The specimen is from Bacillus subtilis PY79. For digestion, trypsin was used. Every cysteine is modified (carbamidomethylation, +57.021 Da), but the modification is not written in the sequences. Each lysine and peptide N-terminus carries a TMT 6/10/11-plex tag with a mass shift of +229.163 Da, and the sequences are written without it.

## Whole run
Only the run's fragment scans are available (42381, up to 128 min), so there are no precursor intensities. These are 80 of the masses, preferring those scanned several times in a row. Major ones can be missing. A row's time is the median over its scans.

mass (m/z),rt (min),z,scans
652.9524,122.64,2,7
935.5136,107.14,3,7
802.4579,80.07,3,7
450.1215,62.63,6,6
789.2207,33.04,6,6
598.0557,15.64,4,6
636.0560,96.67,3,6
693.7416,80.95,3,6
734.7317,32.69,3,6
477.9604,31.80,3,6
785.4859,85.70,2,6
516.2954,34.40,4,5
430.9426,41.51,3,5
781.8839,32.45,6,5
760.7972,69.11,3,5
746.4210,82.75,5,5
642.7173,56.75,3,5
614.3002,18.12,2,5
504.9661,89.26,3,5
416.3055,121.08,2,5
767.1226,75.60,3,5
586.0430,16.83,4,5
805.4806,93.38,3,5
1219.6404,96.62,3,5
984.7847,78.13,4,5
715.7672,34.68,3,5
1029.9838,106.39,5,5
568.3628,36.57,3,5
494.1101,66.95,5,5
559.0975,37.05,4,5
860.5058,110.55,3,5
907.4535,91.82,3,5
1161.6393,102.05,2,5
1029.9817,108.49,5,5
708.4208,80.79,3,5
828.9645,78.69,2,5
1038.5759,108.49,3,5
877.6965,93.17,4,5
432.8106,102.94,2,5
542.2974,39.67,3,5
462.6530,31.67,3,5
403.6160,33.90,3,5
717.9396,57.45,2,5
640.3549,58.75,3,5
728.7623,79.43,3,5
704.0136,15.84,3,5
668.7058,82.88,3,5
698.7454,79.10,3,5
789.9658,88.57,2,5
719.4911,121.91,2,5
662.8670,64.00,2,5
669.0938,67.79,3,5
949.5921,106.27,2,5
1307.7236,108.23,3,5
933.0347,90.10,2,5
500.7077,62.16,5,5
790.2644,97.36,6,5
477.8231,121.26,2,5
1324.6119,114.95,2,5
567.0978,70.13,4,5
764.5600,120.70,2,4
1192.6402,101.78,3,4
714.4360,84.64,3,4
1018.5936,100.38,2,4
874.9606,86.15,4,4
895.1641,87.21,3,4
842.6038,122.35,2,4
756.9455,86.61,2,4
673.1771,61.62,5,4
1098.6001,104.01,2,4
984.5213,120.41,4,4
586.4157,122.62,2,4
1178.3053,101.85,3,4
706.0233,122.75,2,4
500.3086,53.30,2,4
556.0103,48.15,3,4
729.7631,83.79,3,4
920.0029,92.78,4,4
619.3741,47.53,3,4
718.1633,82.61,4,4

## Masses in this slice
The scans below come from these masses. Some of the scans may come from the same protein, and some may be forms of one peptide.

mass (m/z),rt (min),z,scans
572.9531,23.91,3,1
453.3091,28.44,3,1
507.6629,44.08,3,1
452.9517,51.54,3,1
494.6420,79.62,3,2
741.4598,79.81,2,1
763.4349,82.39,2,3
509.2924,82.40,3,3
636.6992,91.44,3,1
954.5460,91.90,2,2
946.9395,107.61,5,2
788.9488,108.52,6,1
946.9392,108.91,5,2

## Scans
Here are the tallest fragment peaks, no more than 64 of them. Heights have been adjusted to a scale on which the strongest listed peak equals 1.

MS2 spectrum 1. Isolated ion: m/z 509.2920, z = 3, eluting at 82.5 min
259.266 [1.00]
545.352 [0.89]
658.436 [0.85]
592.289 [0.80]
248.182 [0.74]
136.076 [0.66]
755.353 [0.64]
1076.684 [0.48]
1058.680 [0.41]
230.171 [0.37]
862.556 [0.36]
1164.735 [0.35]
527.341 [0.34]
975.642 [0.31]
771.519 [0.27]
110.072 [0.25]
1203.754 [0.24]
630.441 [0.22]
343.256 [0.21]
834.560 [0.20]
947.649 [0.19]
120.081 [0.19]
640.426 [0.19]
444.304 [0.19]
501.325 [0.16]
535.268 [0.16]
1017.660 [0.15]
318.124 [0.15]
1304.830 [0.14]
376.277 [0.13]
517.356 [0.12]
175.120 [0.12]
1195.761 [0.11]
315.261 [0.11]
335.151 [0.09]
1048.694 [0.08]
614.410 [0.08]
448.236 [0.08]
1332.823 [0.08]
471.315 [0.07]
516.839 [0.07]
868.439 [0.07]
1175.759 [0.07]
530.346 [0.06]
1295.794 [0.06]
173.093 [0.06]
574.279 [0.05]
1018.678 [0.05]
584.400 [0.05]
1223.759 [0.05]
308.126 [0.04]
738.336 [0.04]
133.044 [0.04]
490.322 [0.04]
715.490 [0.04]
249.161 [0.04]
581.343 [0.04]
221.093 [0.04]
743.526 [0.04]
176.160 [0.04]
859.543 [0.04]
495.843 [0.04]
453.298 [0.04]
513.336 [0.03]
Matched peaks:
y1 +R: 175.120
y2 +C: 335.151
y3 +L: 448.236
y4 +S: 535.268
y5 +G: 592.289
y6 +Y: 755.353
y7 +L: 868.439
b1 +I: 343.256
b2 +T: 444.304
b3 +T: 545.352
b4 +L: 658.436
b5 +L: 771.519
y2-NH3: 318.124
y5-H2O: 574.279
b3-H2O: 527.341
b4-H2O: 640.426
a1: 315.261
a3: 517.356
a4: 630.441
a5: 743.526
internal YG: 221.093
internal YGS: 308.126
Imm-C(cam): 133.044
Imm-Y: 136.076
intact tag: 230.171
Best match: ITTLLYGSLCR (prob. 99%)
From: Aldo-keto reductase YhdN (yhdN, P80874)

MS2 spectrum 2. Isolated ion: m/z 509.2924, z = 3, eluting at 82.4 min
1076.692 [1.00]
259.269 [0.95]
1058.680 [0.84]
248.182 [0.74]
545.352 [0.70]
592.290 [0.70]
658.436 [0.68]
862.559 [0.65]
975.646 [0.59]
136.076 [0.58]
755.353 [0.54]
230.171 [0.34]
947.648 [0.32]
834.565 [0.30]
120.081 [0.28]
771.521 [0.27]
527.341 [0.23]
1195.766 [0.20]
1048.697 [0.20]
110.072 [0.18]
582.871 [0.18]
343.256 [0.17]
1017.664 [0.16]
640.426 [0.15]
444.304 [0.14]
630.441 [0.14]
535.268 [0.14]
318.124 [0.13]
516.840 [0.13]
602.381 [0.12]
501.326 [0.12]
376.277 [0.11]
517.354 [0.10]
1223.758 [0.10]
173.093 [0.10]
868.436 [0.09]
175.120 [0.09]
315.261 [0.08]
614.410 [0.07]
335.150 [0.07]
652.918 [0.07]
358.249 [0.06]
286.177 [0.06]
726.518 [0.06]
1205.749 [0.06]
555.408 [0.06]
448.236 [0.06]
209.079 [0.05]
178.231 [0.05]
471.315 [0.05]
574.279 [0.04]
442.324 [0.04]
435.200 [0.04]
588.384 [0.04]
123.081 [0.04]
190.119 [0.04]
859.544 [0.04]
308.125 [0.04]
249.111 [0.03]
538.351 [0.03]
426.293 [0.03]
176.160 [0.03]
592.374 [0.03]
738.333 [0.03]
Same precursor as scan 1 and at about the same time. Shared peaks include scan 1's b5, y1, y2, y3, y4, y5, y6 and y7.
Matched peaks:
y1 +R: 175.120
y2 +C: 335.150
y3 +L: 448.236
y4 +S: 535.268
y5 +G: 592.290
y6 +Y: 755.353
y7 +L: 868.436
b1 +I: 343.256
b2 +T: 444.304
b3 +T: 545.352
b4 +L: 658.436
b5 +L: 771.521
y2-NH3: 318.124
y5-H2O: 574.279
y6-NH3: 738.333
b2-H2O: 426.293
b3-H2O: 527.341
b4-H2O: 640.426
a1: 315.261
a3: 517.354
a4: 630.441
internal YGS: 308.125
Imm-Y: 136.076
intact tag: 230.171
Best match: ITTLLYGSLCR (prob. 99%)
From: Aldo-keto reductase YhdN (yhdN, P80874)

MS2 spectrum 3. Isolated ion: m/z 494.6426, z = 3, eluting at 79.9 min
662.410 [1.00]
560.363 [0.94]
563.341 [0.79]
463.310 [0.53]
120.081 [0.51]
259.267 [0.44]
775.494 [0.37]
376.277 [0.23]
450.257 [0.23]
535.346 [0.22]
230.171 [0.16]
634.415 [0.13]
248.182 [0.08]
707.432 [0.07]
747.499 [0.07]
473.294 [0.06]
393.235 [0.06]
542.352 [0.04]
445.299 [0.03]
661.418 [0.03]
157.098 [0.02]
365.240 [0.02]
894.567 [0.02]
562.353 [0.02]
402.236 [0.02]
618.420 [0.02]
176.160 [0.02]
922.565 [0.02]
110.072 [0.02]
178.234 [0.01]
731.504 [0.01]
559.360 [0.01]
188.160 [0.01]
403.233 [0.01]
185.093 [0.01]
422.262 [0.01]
Matched peaks:
y1 +K: 376.277
y2 +S: 463.310
y3 +P: 560.363
y4 +F: 707.432
b1 +Y: 393.235
b2 +G: 450.257
b3 +I: 563.341
b4 +V: 662.410
b5 +L: 775.494
b6 +F: 922.565
y2-H2O: 445.299
y3-H2O: 542.352
a1: 365.240
a2: 422.262
a3: 535.346
a4: 634.415
a5: 747.499
a6: 894.567
internal PS-CO: 157.098
internal PS: 185.093
Imm-F: 120.081
intact tag: 230.171
Best match: YGIVLFPSK (prob. 99%)
From: Putative phosphoesterase YjcG (yjcG, O31629)

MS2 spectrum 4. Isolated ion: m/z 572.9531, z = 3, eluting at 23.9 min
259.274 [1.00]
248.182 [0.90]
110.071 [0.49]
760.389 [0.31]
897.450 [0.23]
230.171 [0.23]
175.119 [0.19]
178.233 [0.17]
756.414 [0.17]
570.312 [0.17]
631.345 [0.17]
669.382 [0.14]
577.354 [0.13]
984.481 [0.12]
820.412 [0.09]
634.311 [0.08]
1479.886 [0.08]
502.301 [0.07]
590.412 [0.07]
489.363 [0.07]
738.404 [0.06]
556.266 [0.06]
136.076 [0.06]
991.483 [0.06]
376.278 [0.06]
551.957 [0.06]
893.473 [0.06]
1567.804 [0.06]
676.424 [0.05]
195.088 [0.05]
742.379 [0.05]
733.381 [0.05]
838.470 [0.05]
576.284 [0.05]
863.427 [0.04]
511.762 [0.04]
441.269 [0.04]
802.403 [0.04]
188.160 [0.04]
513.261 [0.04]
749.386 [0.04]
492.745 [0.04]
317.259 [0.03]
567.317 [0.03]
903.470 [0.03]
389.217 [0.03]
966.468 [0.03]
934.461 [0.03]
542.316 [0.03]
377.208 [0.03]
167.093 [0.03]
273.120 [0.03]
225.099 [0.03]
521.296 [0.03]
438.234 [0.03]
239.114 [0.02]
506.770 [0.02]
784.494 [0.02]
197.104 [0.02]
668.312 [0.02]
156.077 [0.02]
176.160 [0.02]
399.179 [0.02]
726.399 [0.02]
Matched peaks:
y1 +R: 175.119
y3 +VD: 389.217
y4 +I: 502.301
y5 +E: 631.345
y6 +E: 760.389
y7 +H: 897.450
y8 +S: 984.481
y8++: 492.745
b1 +M(ox): 377.208
b3 +QE: 634.311
b4 +V: 733.381
b5 +S: 820.412
y2-NH3: 273.120
y6-H2O: 742.379
y8-H2O: 966.468
b2-CH4SO: 441.269
b3-CH4SO: 570.312
b4-CH4SO: 669.382
b5-CH4SO: 756.414
b5-H2O: 802.403
b6-CH4SO: 893.473
Imm-H: 110.071
intact tag: 230.171
Best match: M(ox)QEVSHEEIVDR (prob. 99%)
From: Putative phosphoesterase YjcG (yjcG, O31629)

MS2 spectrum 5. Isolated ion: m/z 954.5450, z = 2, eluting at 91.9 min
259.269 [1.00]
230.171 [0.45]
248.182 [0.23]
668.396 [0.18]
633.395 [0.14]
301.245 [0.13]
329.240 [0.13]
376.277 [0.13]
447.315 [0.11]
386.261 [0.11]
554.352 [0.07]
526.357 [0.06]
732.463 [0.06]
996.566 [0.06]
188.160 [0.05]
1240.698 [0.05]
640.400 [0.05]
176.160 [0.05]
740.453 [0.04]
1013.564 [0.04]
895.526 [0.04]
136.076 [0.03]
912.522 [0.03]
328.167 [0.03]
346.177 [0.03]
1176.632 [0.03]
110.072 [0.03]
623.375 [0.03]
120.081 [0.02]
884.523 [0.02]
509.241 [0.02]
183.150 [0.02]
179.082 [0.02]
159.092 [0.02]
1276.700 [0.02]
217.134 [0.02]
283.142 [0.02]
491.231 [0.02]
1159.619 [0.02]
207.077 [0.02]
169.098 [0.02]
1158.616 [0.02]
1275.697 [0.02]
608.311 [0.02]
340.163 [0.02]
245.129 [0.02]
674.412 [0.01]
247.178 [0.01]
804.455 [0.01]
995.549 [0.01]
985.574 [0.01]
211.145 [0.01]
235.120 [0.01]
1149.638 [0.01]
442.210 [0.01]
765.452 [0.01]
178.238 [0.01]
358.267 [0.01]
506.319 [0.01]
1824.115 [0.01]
Matched peaks:
y1 +K: 376.277
y2 +A: 447.315
y3 +W: 633.395
y4 +V: 732.463
y5 +Y: 895.526
y6 +T: 996.566
y8 +PF: 1240.698
b1 +V: 329.240
b2 +G: 386.261
b4 +PA: 554.352
b5 +N: 668.396
b6 +P: 765.452
b7 +F: 912.522
b8 +T: 1013.564
b9 +Y: 1176.632
b10 +V: 1275.697
b8-H2O: 995.549
b9-H2O: 1158.616
a1: 301.245
a2: 358.267
a4: 526.357
a5: 640.400
a7: 884.523
a8: 985.574
internal PAN: 283.142
internal PFT-H2O: 328.167
internal GPAN: 340.163
internal PFT: 346.177
internal PFTY: 509.241
internal PFTYV: 608.311
Imm-F: 120.081
Imm-Y: 136.076
Imm-W: 159.092
intact tag: 230.171
b9-H2O M+1: 1159.619
b10 M+1: 1276.700
Best match: VGPANPFTYVWAK (prob. 99%)
From: Uncharacterized protein YlbL (ylbL, O34470)

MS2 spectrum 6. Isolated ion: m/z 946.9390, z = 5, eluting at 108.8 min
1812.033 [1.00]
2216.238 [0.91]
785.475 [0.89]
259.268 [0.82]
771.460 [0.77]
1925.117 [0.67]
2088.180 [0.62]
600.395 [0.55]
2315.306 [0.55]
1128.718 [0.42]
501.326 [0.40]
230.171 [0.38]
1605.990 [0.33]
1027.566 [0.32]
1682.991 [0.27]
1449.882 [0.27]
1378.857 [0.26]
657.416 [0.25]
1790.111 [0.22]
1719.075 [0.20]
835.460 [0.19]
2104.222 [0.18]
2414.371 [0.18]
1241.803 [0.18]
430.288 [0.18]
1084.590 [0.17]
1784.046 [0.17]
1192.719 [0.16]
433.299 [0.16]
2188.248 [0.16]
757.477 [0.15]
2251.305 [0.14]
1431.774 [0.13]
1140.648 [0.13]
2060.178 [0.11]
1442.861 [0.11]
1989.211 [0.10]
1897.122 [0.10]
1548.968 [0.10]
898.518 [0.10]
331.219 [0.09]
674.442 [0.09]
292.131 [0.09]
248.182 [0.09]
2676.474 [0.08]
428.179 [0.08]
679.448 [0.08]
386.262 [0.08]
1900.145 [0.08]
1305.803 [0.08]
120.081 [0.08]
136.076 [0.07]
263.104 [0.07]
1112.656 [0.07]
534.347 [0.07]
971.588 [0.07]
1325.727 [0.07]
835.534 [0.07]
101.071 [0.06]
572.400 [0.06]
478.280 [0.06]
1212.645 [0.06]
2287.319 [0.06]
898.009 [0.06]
Matched peaks:
y2 +GK: 433.299
y3 +T: 534.347
y6 +PGM(ox): 835.460
y7 +K: 1192.719
y8 +I: 1305.803
y9 +H: 1442.861
b1 +T: 331.219
b2 +V: 430.288
b3 +A: 501.326
b4 +V: 600.395
b5 +G: 657.416
b6 +Q: 785.475
b9 +PSD: 1084.590
b10 +Q: 1212.645
b11 +L: 1325.727
b12 +K: 1682.991
b13 +E: 1812.033
b14 +I: 1925.117
b15 +Y: 2088.180
b16 +Q: 2216.238
b17 +V: 2315.306
b18 +V: 2414.371
b20 +FD: 2676.474
y6-CH4SO: 771.460
y7-CH4SO: 1128.718
y8-CH4SO: 1241.803
y9-CH4SO: 1378.857
y11-CH4SO: 1548.968
y12-CH4SO: 1605.990
y13-CH4SO: 1719.075
y14-CH4SO: 1790.111
y16-CH4SO: 1989.211
y18-CH4SO: 2251.305
b13-NH3++: 898.009
a4: 572.400
a6: 757.477
a13: 1784.046
a14: 1897.122
a15: 2060.178
a16: 2188.248
a17: 2287.319
internal FD: 263.104
internal YQ: 292.131
internal QPSD: 428.179
internal AHIK: 679.448
internal PSDQLK: 898.518
Imm-Q: 101.071
Imm-F: 120.081
Imm-Y: 136.076
intact tag: 230.171
Best match: TVAVGQPSDQLKEIYQVVFDAQALGVAHIKPGM(ox)TGK isolated at M+2 (prob. 65%) or TVAVGQPSDQLKEIYQVVFDAQALGVAHIKP(ox)GMTGK isolated at M+2 (prob. 30%)
The site of the modification is ambiguous.
From: Uncharacterized peptidase YqhT (yqhT, P54518)

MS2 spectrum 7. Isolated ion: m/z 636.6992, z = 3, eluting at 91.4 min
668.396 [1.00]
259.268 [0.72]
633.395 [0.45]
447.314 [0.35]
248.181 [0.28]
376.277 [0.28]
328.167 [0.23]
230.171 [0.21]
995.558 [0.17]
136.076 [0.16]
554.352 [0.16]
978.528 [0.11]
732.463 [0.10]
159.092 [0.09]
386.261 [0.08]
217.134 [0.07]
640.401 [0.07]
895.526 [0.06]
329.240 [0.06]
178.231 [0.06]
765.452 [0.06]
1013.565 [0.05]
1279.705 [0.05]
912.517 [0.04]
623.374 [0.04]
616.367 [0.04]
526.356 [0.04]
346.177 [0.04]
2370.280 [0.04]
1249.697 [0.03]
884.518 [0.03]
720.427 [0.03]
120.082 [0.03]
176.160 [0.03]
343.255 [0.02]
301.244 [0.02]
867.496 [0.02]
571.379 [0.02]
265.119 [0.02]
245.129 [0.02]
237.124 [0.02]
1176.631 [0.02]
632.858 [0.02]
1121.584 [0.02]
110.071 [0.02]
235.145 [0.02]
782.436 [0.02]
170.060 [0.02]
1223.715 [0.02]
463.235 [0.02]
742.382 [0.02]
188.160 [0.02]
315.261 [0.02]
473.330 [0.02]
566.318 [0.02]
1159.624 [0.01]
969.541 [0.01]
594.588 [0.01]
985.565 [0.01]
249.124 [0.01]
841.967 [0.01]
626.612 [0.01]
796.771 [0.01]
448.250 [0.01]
Same neutral mass as scan 5, at another charge and at about the same time. Recurring here: that scan's b7, b8, b9, y1, y2, y3, y4 and y5.
Matched peaks:
y1 +K: 376.277
y2 +A: 447.314
y3 +W: 633.395
y4 +V: 732.463
y5 +Y: 895.526
b1 +V: 329.240
b2 +G: 386.261
b4 +PA: 554.352
b5 +N: 668.396
b6 +P: 765.452
b7 +F: 912.517
b8 +T: 1013.565
b9 +Y: 1176.631
y3-NH3: 616.367
b8-H2O: 995.558
a1: 301.244
a4: 526.356
a5: 640.401
a7: 884.518
a8: 985.565
internal PF-CO: 217.134
internal TY-CO: 237.124
internal PF: 245.129
internal FT: 249.124
internal TY: 265.119
internal PFT-H2O: 328.167
internal PFT: 346.177
Imm-F: 120.082
Imm-Y: 136.076
Imm-W: 159.092
intact tag: 230.171
Best match: VGPANPFTYVWAK (prob. 99%)
From: Uncharacterized protein YlbL (ylbL, O34470)

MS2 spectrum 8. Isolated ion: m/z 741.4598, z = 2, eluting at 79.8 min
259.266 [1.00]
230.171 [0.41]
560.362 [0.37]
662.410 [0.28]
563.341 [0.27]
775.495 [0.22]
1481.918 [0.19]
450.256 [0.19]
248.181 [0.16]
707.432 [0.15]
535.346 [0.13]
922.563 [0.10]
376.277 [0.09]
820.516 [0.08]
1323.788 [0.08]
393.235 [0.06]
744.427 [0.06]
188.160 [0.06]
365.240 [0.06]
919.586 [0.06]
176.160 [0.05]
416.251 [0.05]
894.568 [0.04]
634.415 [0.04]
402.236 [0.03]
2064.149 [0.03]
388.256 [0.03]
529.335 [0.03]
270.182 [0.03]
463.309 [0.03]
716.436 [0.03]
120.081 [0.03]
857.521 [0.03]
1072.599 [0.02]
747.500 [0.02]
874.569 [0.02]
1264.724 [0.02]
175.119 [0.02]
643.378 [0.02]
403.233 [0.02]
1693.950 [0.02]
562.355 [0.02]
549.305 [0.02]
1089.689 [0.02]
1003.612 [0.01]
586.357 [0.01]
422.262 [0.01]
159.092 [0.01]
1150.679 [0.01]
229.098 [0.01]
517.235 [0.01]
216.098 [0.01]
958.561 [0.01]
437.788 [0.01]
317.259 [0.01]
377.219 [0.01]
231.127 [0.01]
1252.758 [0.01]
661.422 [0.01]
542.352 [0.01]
Same neutral mass as scan 3, at another charge and at about the same time. Shared peaks include that scan's b3, b4, b5, b6, y1, y2, y3 and y4.
Matched peaks:
y1 +K: 376.277
y2 +S: 463.309
y3 +P: 560.362
y4 +F: 707.432
y5 +L: 820.516
y6 +V: 919.586
y8 +GI: 1089.689
b1 +Y: 393.235
b2 +G: 450.256
b3 +I: 563.341
b4 +V: 662.410
b5 +L: 775.495
b6 +F: 922.563
y3-H2O: 542.352
a1: 365.240
a2: 422.262
a3: 535.346
a4: 634.415
a5: 747.500
a6: 894.568
precursor: 1481.918
internal GIV: 270.182
Imm-F: 120.081
intact tag: 230.171
Best match: YGIVLFPSK (prob. 99%)
From: Putative phosphoesterase YjcG (yjcG, O31629)

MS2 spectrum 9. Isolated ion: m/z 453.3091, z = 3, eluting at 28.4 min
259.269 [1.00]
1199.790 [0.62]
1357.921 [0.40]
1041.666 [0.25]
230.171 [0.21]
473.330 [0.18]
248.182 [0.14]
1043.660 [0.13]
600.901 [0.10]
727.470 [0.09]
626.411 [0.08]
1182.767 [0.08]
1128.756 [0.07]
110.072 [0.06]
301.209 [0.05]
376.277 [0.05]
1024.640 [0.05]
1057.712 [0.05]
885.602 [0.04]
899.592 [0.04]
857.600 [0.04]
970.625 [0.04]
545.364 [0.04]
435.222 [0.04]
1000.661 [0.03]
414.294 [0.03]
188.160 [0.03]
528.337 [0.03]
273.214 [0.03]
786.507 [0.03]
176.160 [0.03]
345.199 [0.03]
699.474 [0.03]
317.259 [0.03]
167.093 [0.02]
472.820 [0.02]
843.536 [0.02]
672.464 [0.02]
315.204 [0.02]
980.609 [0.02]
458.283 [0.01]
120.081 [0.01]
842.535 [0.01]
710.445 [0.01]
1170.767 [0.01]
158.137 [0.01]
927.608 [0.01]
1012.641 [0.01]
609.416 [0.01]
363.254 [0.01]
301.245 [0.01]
Matched peaks:
y1 +K: 376.277
y5++: 472.820
y6 +L: 1057.712
b1 +A: 301.209
b2 +L: 414.294
y5-NH3: 927.608
a1: 273.214
precursor: 1357.921
intact tag: 230.171
Best match: ALKPGGK (prob. 90%)
From: Uncharacterized methyltransferase YdaC (ydaC, P96576)

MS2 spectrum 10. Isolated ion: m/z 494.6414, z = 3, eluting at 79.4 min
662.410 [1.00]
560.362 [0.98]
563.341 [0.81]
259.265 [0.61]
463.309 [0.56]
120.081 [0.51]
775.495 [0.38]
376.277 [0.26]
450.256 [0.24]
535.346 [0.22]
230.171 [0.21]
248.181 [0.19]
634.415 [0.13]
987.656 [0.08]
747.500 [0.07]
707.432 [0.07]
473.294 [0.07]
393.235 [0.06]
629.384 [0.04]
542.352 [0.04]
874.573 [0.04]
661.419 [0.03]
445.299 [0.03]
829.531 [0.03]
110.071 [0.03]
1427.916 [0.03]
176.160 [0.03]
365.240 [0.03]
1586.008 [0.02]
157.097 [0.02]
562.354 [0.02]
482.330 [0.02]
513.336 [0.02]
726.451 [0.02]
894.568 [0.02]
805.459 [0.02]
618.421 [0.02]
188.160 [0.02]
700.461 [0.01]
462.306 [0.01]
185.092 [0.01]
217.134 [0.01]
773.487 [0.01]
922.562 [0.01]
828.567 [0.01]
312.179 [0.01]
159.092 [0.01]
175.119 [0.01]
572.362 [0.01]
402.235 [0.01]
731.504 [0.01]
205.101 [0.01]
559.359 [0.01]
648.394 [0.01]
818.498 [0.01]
Same neutral mass as scan 8, at another charge and at about the same time. Recurring here: that scan's b3, b4, b5, b6, y1, y2, y3 and y4.
Matched peaks:
y1 +K: 376.277
y2 +S: 463.309
y3 +P: 560.362
y4 +F: 707.432
b1 +Y: 393.235
b2 +G: 450.256
b3 +I: 563.341
b4 +V: 662.410
b5 +L: 775.495
b6 +F: 922.562
y2-H2O: 445.299
y3-H2O: 542.352
a1: 365.240
a3: 535.346
a4: 634.415
a5: 747.500
a6: 894.568
internal PS-CO: 157.097
internal PS: 185.092
Imm-F: 120.081
intact tag: 230.171
Best match: YGIVLFPSK (prob. 99%)
From: Putative phosphoesterase YjcG (yjcG, O31629)

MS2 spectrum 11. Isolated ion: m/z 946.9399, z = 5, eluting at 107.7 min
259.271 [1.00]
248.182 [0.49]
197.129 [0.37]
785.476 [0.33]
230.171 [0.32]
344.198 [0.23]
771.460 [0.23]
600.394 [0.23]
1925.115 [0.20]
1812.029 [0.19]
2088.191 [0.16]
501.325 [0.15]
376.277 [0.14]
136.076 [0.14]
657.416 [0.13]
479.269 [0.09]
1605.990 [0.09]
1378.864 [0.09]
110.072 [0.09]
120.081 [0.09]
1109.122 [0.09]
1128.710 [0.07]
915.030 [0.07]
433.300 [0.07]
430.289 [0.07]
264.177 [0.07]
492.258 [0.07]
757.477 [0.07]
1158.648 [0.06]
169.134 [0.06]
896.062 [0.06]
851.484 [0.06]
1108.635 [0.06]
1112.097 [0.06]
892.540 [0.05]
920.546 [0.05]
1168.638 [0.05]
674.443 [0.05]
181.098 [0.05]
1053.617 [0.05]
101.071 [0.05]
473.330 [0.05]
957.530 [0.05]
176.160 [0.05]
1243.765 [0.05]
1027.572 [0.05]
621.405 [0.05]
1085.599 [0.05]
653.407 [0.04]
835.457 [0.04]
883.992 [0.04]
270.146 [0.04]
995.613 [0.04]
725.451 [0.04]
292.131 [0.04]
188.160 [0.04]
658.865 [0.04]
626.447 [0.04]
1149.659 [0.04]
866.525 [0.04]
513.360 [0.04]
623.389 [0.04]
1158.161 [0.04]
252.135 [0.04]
Matched peaks:
y1 +K: 376.277
y2 +G: 433.300
y6: 835.457
y8++ +IK: 653.407
b2 +TV: 430.289
b3 +A: 501.325
b4 +V: 600.394
b5 +G: 657.416
b6 +Q: 785.476
b13: 1812.029
b14 +I: 1925.115
b15 +Y: 2088.191
b16++ +Q: 1108.635
b17++ +V: 1158.161
y6-CH4SO: 771.460
y8-CH4SO++: 621.405
y9-CH4SO: 1378.864
y12-CH4SO: 1605.990
a3: 473.330
a6: 757.477
Imm-Q: 101.071
Imm-H: 110.072
Imm-F: 120.081
Imm-Y: 136.076
intact tag: 230.171
Best match: TVAVGQPSDQLKEIYQVVFDAQALGVAHIKPGM(ox)TGK isolated at M+2 (prob. 50%) or TVAVGQPSDQLKEIYQVVFDAQALGVAHIKP(ox)GMTGK isolated at M+2 (prob. 20%) or TVAVGQPSDQLKEIYQVVFDAQ(deam)ALGVAHIKPGM(ox)TGK isolated at M+1 (prob. 10%) or TVAVGQPSDQLKEIYQ(deam)VVFDAQALGVAHIKPGM(ox)TGK isolated at M+1 (prob. 5%)
From: Uncharacterized peptidase YqhT (yqhT, P54518)

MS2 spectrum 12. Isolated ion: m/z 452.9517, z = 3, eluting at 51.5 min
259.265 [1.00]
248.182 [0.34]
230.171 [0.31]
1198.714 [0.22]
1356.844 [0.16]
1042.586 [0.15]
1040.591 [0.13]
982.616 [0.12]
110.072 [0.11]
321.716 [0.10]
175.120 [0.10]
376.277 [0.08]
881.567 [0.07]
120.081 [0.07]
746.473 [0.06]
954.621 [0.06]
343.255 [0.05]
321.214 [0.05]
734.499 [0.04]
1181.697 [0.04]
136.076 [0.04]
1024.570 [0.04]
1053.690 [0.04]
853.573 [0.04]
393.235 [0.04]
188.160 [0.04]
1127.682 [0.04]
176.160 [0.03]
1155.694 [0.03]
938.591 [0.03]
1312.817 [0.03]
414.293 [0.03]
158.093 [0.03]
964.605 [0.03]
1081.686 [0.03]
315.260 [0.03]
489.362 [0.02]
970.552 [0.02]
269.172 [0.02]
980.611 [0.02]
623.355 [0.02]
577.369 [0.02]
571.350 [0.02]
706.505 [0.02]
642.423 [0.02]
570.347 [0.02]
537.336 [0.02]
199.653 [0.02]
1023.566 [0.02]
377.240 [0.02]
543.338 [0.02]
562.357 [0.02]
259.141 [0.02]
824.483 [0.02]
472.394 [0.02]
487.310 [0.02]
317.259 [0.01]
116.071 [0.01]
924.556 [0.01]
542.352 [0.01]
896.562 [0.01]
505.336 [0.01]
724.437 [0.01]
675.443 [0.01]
Matched peaks:
y1 +R: 175.120
y5: 623.355
y6 +K: 980.611
b1 +F: 377.240
b2 +K: 734.499
b3 +F: 881.567
b4 +T: 982.616
b5 +V: 1081.686
y1-NH3: 158.093
y2-NH3: 259.141
b4-H2O: 964.605
a2: 706.505
a3: 853.573
a4: 954.621
a5: 1053.690
precursor: 1356.844
Imm-F: 120.081
intact tag: 230.171
Best match: FKFTVTR (prob. 90%)
From: Spore germination protein A3 (gerAC, P07870)

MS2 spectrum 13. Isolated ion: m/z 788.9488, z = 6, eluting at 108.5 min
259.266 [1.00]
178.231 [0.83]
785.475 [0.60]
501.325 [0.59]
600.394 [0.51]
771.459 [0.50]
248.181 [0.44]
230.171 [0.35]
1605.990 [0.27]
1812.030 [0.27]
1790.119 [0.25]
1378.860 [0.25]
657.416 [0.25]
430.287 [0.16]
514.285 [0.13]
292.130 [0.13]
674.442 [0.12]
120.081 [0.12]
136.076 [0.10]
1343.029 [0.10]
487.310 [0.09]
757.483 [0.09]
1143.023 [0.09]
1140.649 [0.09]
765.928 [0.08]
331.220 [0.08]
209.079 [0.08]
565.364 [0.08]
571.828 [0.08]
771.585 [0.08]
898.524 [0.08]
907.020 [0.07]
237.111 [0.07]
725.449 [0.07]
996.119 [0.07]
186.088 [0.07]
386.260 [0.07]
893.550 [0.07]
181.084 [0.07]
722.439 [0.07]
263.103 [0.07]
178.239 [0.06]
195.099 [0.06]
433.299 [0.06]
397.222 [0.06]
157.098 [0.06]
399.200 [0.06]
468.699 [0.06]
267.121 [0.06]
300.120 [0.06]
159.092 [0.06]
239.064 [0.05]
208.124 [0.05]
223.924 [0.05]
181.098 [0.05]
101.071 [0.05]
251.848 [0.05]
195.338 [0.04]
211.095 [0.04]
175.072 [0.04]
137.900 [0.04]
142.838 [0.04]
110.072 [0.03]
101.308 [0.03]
Matched peaks:
y2 +GK: 433.299
b1 +T: 331.220
b2 +V: 430.287
b3 +A: 501.325
b4 +V: 600.394
b5 +G: 657.416
b6 +Q: 785.475
b13: 1812.030
y6-CH4SO: 771.459
y9-CH4SO: 1378.860
y12-CH4SO: 1605.990
y14-CH4SO: 1790.119
a6: 757.483
internal PSD: 300.120
internal PSDQLK: 898.524
Imm-Q: 101.071
Imm-H: 110.072
Imm-F: 120.081
Imm-Y: 136.076
intact tag: 230.171
Best match: TVAVGQPSDQLKEIYQVVFDAQALGVAHIKPGM(ox)TGK (prob. 60%)
From: Uncharacterized peptidase YqhT (yqhT, P54518), if the peptide is right

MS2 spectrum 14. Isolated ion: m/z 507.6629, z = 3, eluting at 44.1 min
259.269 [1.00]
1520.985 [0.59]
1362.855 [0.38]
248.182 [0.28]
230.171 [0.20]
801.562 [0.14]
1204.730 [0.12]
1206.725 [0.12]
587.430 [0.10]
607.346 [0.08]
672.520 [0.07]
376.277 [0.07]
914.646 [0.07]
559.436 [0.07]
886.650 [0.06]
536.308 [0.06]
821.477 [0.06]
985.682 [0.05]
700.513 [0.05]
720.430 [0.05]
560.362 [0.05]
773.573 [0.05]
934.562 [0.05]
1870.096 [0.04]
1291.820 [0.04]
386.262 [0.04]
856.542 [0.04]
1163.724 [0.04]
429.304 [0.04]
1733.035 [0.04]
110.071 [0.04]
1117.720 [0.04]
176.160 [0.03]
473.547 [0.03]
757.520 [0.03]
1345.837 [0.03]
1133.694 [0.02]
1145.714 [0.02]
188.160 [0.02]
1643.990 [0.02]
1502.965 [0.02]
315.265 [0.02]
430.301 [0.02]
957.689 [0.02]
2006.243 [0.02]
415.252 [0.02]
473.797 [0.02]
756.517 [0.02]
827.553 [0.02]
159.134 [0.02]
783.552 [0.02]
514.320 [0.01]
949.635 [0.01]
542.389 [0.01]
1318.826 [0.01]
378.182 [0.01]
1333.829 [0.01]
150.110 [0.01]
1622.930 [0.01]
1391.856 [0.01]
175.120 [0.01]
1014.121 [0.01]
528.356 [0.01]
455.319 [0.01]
Matched peaks:
y1 +K: 376.277
y2 +C: 536.308
y3 +A: 607.346
y4 +L: 720.430
y5 +T: 821.477
y6 +I: 934.562
b1 +K: 587.430
b2 +I: 700.513
b3 +T: 801.562
b4 +L: 914.646
b5 +A: 985.682
b6 +C: 1145.714
b3-H2O: 783.552
a1: 559.436
a2: 672.520
a3: 773.573
a4: 886.650
a5: 957.689
a6: 1117.720
precursor: 1520.985
intact tag: 230.171
Best match: KITLACK (prob. 99%)
From: Large ribosomal subunit protein bL33B (rpmGB, Q06798)

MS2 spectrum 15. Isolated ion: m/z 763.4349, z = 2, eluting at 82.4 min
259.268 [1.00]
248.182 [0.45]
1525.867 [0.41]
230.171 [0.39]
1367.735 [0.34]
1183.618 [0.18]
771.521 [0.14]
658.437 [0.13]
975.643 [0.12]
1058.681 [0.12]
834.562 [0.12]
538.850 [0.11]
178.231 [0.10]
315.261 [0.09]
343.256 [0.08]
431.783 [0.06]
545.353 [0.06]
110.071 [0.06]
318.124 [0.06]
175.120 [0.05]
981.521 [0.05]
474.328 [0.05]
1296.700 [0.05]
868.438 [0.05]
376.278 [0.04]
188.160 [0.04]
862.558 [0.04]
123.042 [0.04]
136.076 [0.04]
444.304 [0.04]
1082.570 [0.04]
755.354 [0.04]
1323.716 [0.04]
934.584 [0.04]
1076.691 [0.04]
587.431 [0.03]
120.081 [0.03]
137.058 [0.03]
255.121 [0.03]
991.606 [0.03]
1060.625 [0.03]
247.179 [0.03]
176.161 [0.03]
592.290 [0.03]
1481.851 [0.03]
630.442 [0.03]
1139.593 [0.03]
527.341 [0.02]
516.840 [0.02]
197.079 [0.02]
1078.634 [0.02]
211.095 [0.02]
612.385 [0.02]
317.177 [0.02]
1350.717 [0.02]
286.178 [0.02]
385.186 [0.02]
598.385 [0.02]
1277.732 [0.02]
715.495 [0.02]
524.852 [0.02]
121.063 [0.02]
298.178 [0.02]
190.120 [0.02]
Same neutral mass as scan 2, at another charge and at about the same time. Recurring here: that scan's b2, b3, b4, b5, y1, y5, y6 and y7.
Matched peaks:
y1 +R: 175.120
y5: 592.290
y6 +Y: 755.354
y7 +L: 868.438
y8 +L: 981.521
y9 +T: 1082.570
y10 +T: 1183.618
b1 +I: 343.256
b2 +T: 444.304
b3 +T: 545.353
b4 +L: 658.437
b5 +L: 771.521
b6 +Y: 934.584
b7 +G: 991.606
b8 +S: 1078.634
y2-NH3: 318.124
b3-H2O: 527.341
b8-H2O: 1060.625
a1: 315.261
a4: 630.442
precursor: 1525.867
Imm-Y: 136.076
intact tag: 230.171
Best match: ITTLLYGSLCR (prob. 99%)
From: Aldo-keto reductase YhdN (yhdN, P80874)

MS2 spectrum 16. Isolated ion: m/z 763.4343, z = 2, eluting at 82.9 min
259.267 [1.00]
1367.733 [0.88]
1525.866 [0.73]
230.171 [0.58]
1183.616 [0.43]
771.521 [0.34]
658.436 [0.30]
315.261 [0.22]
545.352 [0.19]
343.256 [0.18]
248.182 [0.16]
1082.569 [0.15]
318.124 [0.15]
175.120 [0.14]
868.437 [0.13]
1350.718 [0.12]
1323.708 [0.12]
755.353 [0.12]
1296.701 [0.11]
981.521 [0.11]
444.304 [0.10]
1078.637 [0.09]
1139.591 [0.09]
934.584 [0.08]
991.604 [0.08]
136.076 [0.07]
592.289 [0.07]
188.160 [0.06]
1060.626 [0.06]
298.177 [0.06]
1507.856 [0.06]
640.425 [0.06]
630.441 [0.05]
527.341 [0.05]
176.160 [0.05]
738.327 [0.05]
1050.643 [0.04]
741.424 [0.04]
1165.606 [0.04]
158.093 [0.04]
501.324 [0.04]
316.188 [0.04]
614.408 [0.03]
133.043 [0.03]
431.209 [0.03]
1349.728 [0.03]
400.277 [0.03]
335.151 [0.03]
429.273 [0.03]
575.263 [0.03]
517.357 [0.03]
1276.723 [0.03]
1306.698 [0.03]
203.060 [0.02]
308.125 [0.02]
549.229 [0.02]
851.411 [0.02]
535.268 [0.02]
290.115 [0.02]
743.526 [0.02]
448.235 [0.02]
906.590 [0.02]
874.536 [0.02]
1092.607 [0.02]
Same neutral mass as scan 1, in a different charge state and at about the same time. Recurring here: scan 1's b5, y1, y2, y3, y4, y5, y6 and y7.
Matched peaks:
y1 +R: 175.120
y2 +C: 335.151
y3 +L: 448.235
y4 +S: 535.268
y5 +G: 592.289
y6 +Y: 755.353
y7 +L: 868.437
y8 +L: 981.521
y9 +T: 1082.569
y10 +T: 1183.616
b1 +I: 343.256
b2 +T: 444.304
b3 +T: 545.352
b4 +L: 658.436
b5 +L: 771.521
b6 +Y: 934.584
b7 +G: 991.604
b8 +S: 1078.637
y1-NH3: 158.093
y2-NH3: 318.124
y3-NH3: 431.209
y5-NH3: 575.263
y6-NH3: 738.327
y7-NH3: 851.411
y10-H2O: 1165.606
b3-H2O: 527.341
b4-H2O: 640.425
b8-H2O: 1060.626
a1: 315.261
a3: 517.357
a4: 630.441
a5: 743.526
a6: 906.590
a8: 1050.643
precursor: 1525.866
internal YGS-H2O: 290.115
internal TTL-H2O: 298.177
internal YGS: 308.125
internal TTL: 316.188
internal TTLL: 429.273
Imm-C(cam): 133.043
Imm-Y: 136.076
intact tag: 230.171
Best match: ITTLLYGSLCR (prob. 99%)
From: Aldo-keto reductase YhdN (yhdN, P80874)

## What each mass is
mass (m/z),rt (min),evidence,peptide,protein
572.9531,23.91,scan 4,M(ox)QEVSHEEIVDR,yjcG
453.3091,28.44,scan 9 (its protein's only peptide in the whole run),ALKPGGK,ydaC (rests on one peptide)
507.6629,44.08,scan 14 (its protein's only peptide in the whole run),KITLACK,rpmGB (rests on one peptide)
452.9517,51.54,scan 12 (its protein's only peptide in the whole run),FKFTVTR,gerAC (rests on one peptide)
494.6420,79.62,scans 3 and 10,YGIVLFPSK,yjcG
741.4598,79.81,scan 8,YGIVLFPSK,yjcG
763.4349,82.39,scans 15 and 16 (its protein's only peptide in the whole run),ITTLLYGSLCR,yhdN (rests on one peptide)
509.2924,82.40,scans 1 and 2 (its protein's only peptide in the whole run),ITTLLYGSLCR,yhdN (rests on one peptide)
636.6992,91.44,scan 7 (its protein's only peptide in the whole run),VGPANPFTYVWAK,ylbL (rests on one peptide)
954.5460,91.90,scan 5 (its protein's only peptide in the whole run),VGPANPFTYVWAK,ylbL (rests on one peptide)
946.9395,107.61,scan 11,TVAVGQPSDQLKEIYQVVFDAQALGVAHIKPGM(ox)TGK isolated at M+2 (modification uncertain),yqhT
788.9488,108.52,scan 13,TVAVGQPSDQLKEIYQVVFDAQALGVAHIKPGM(ox)TGK (uncertain),"yqhT, if the peptide is right"
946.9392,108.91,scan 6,TVAVGQPSDQLKEIYQVVFDAQALGVAHIKPGM(ox)TGK isolated at M+2 (site uncertain),yqhT

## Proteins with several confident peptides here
- Scans 3, 4, 8 and 10: 2 peptides of Putative phosphoesterase YjcG (yjcG, O31629). These scans cover residues 3-11 and 136-147 of its 171 residues.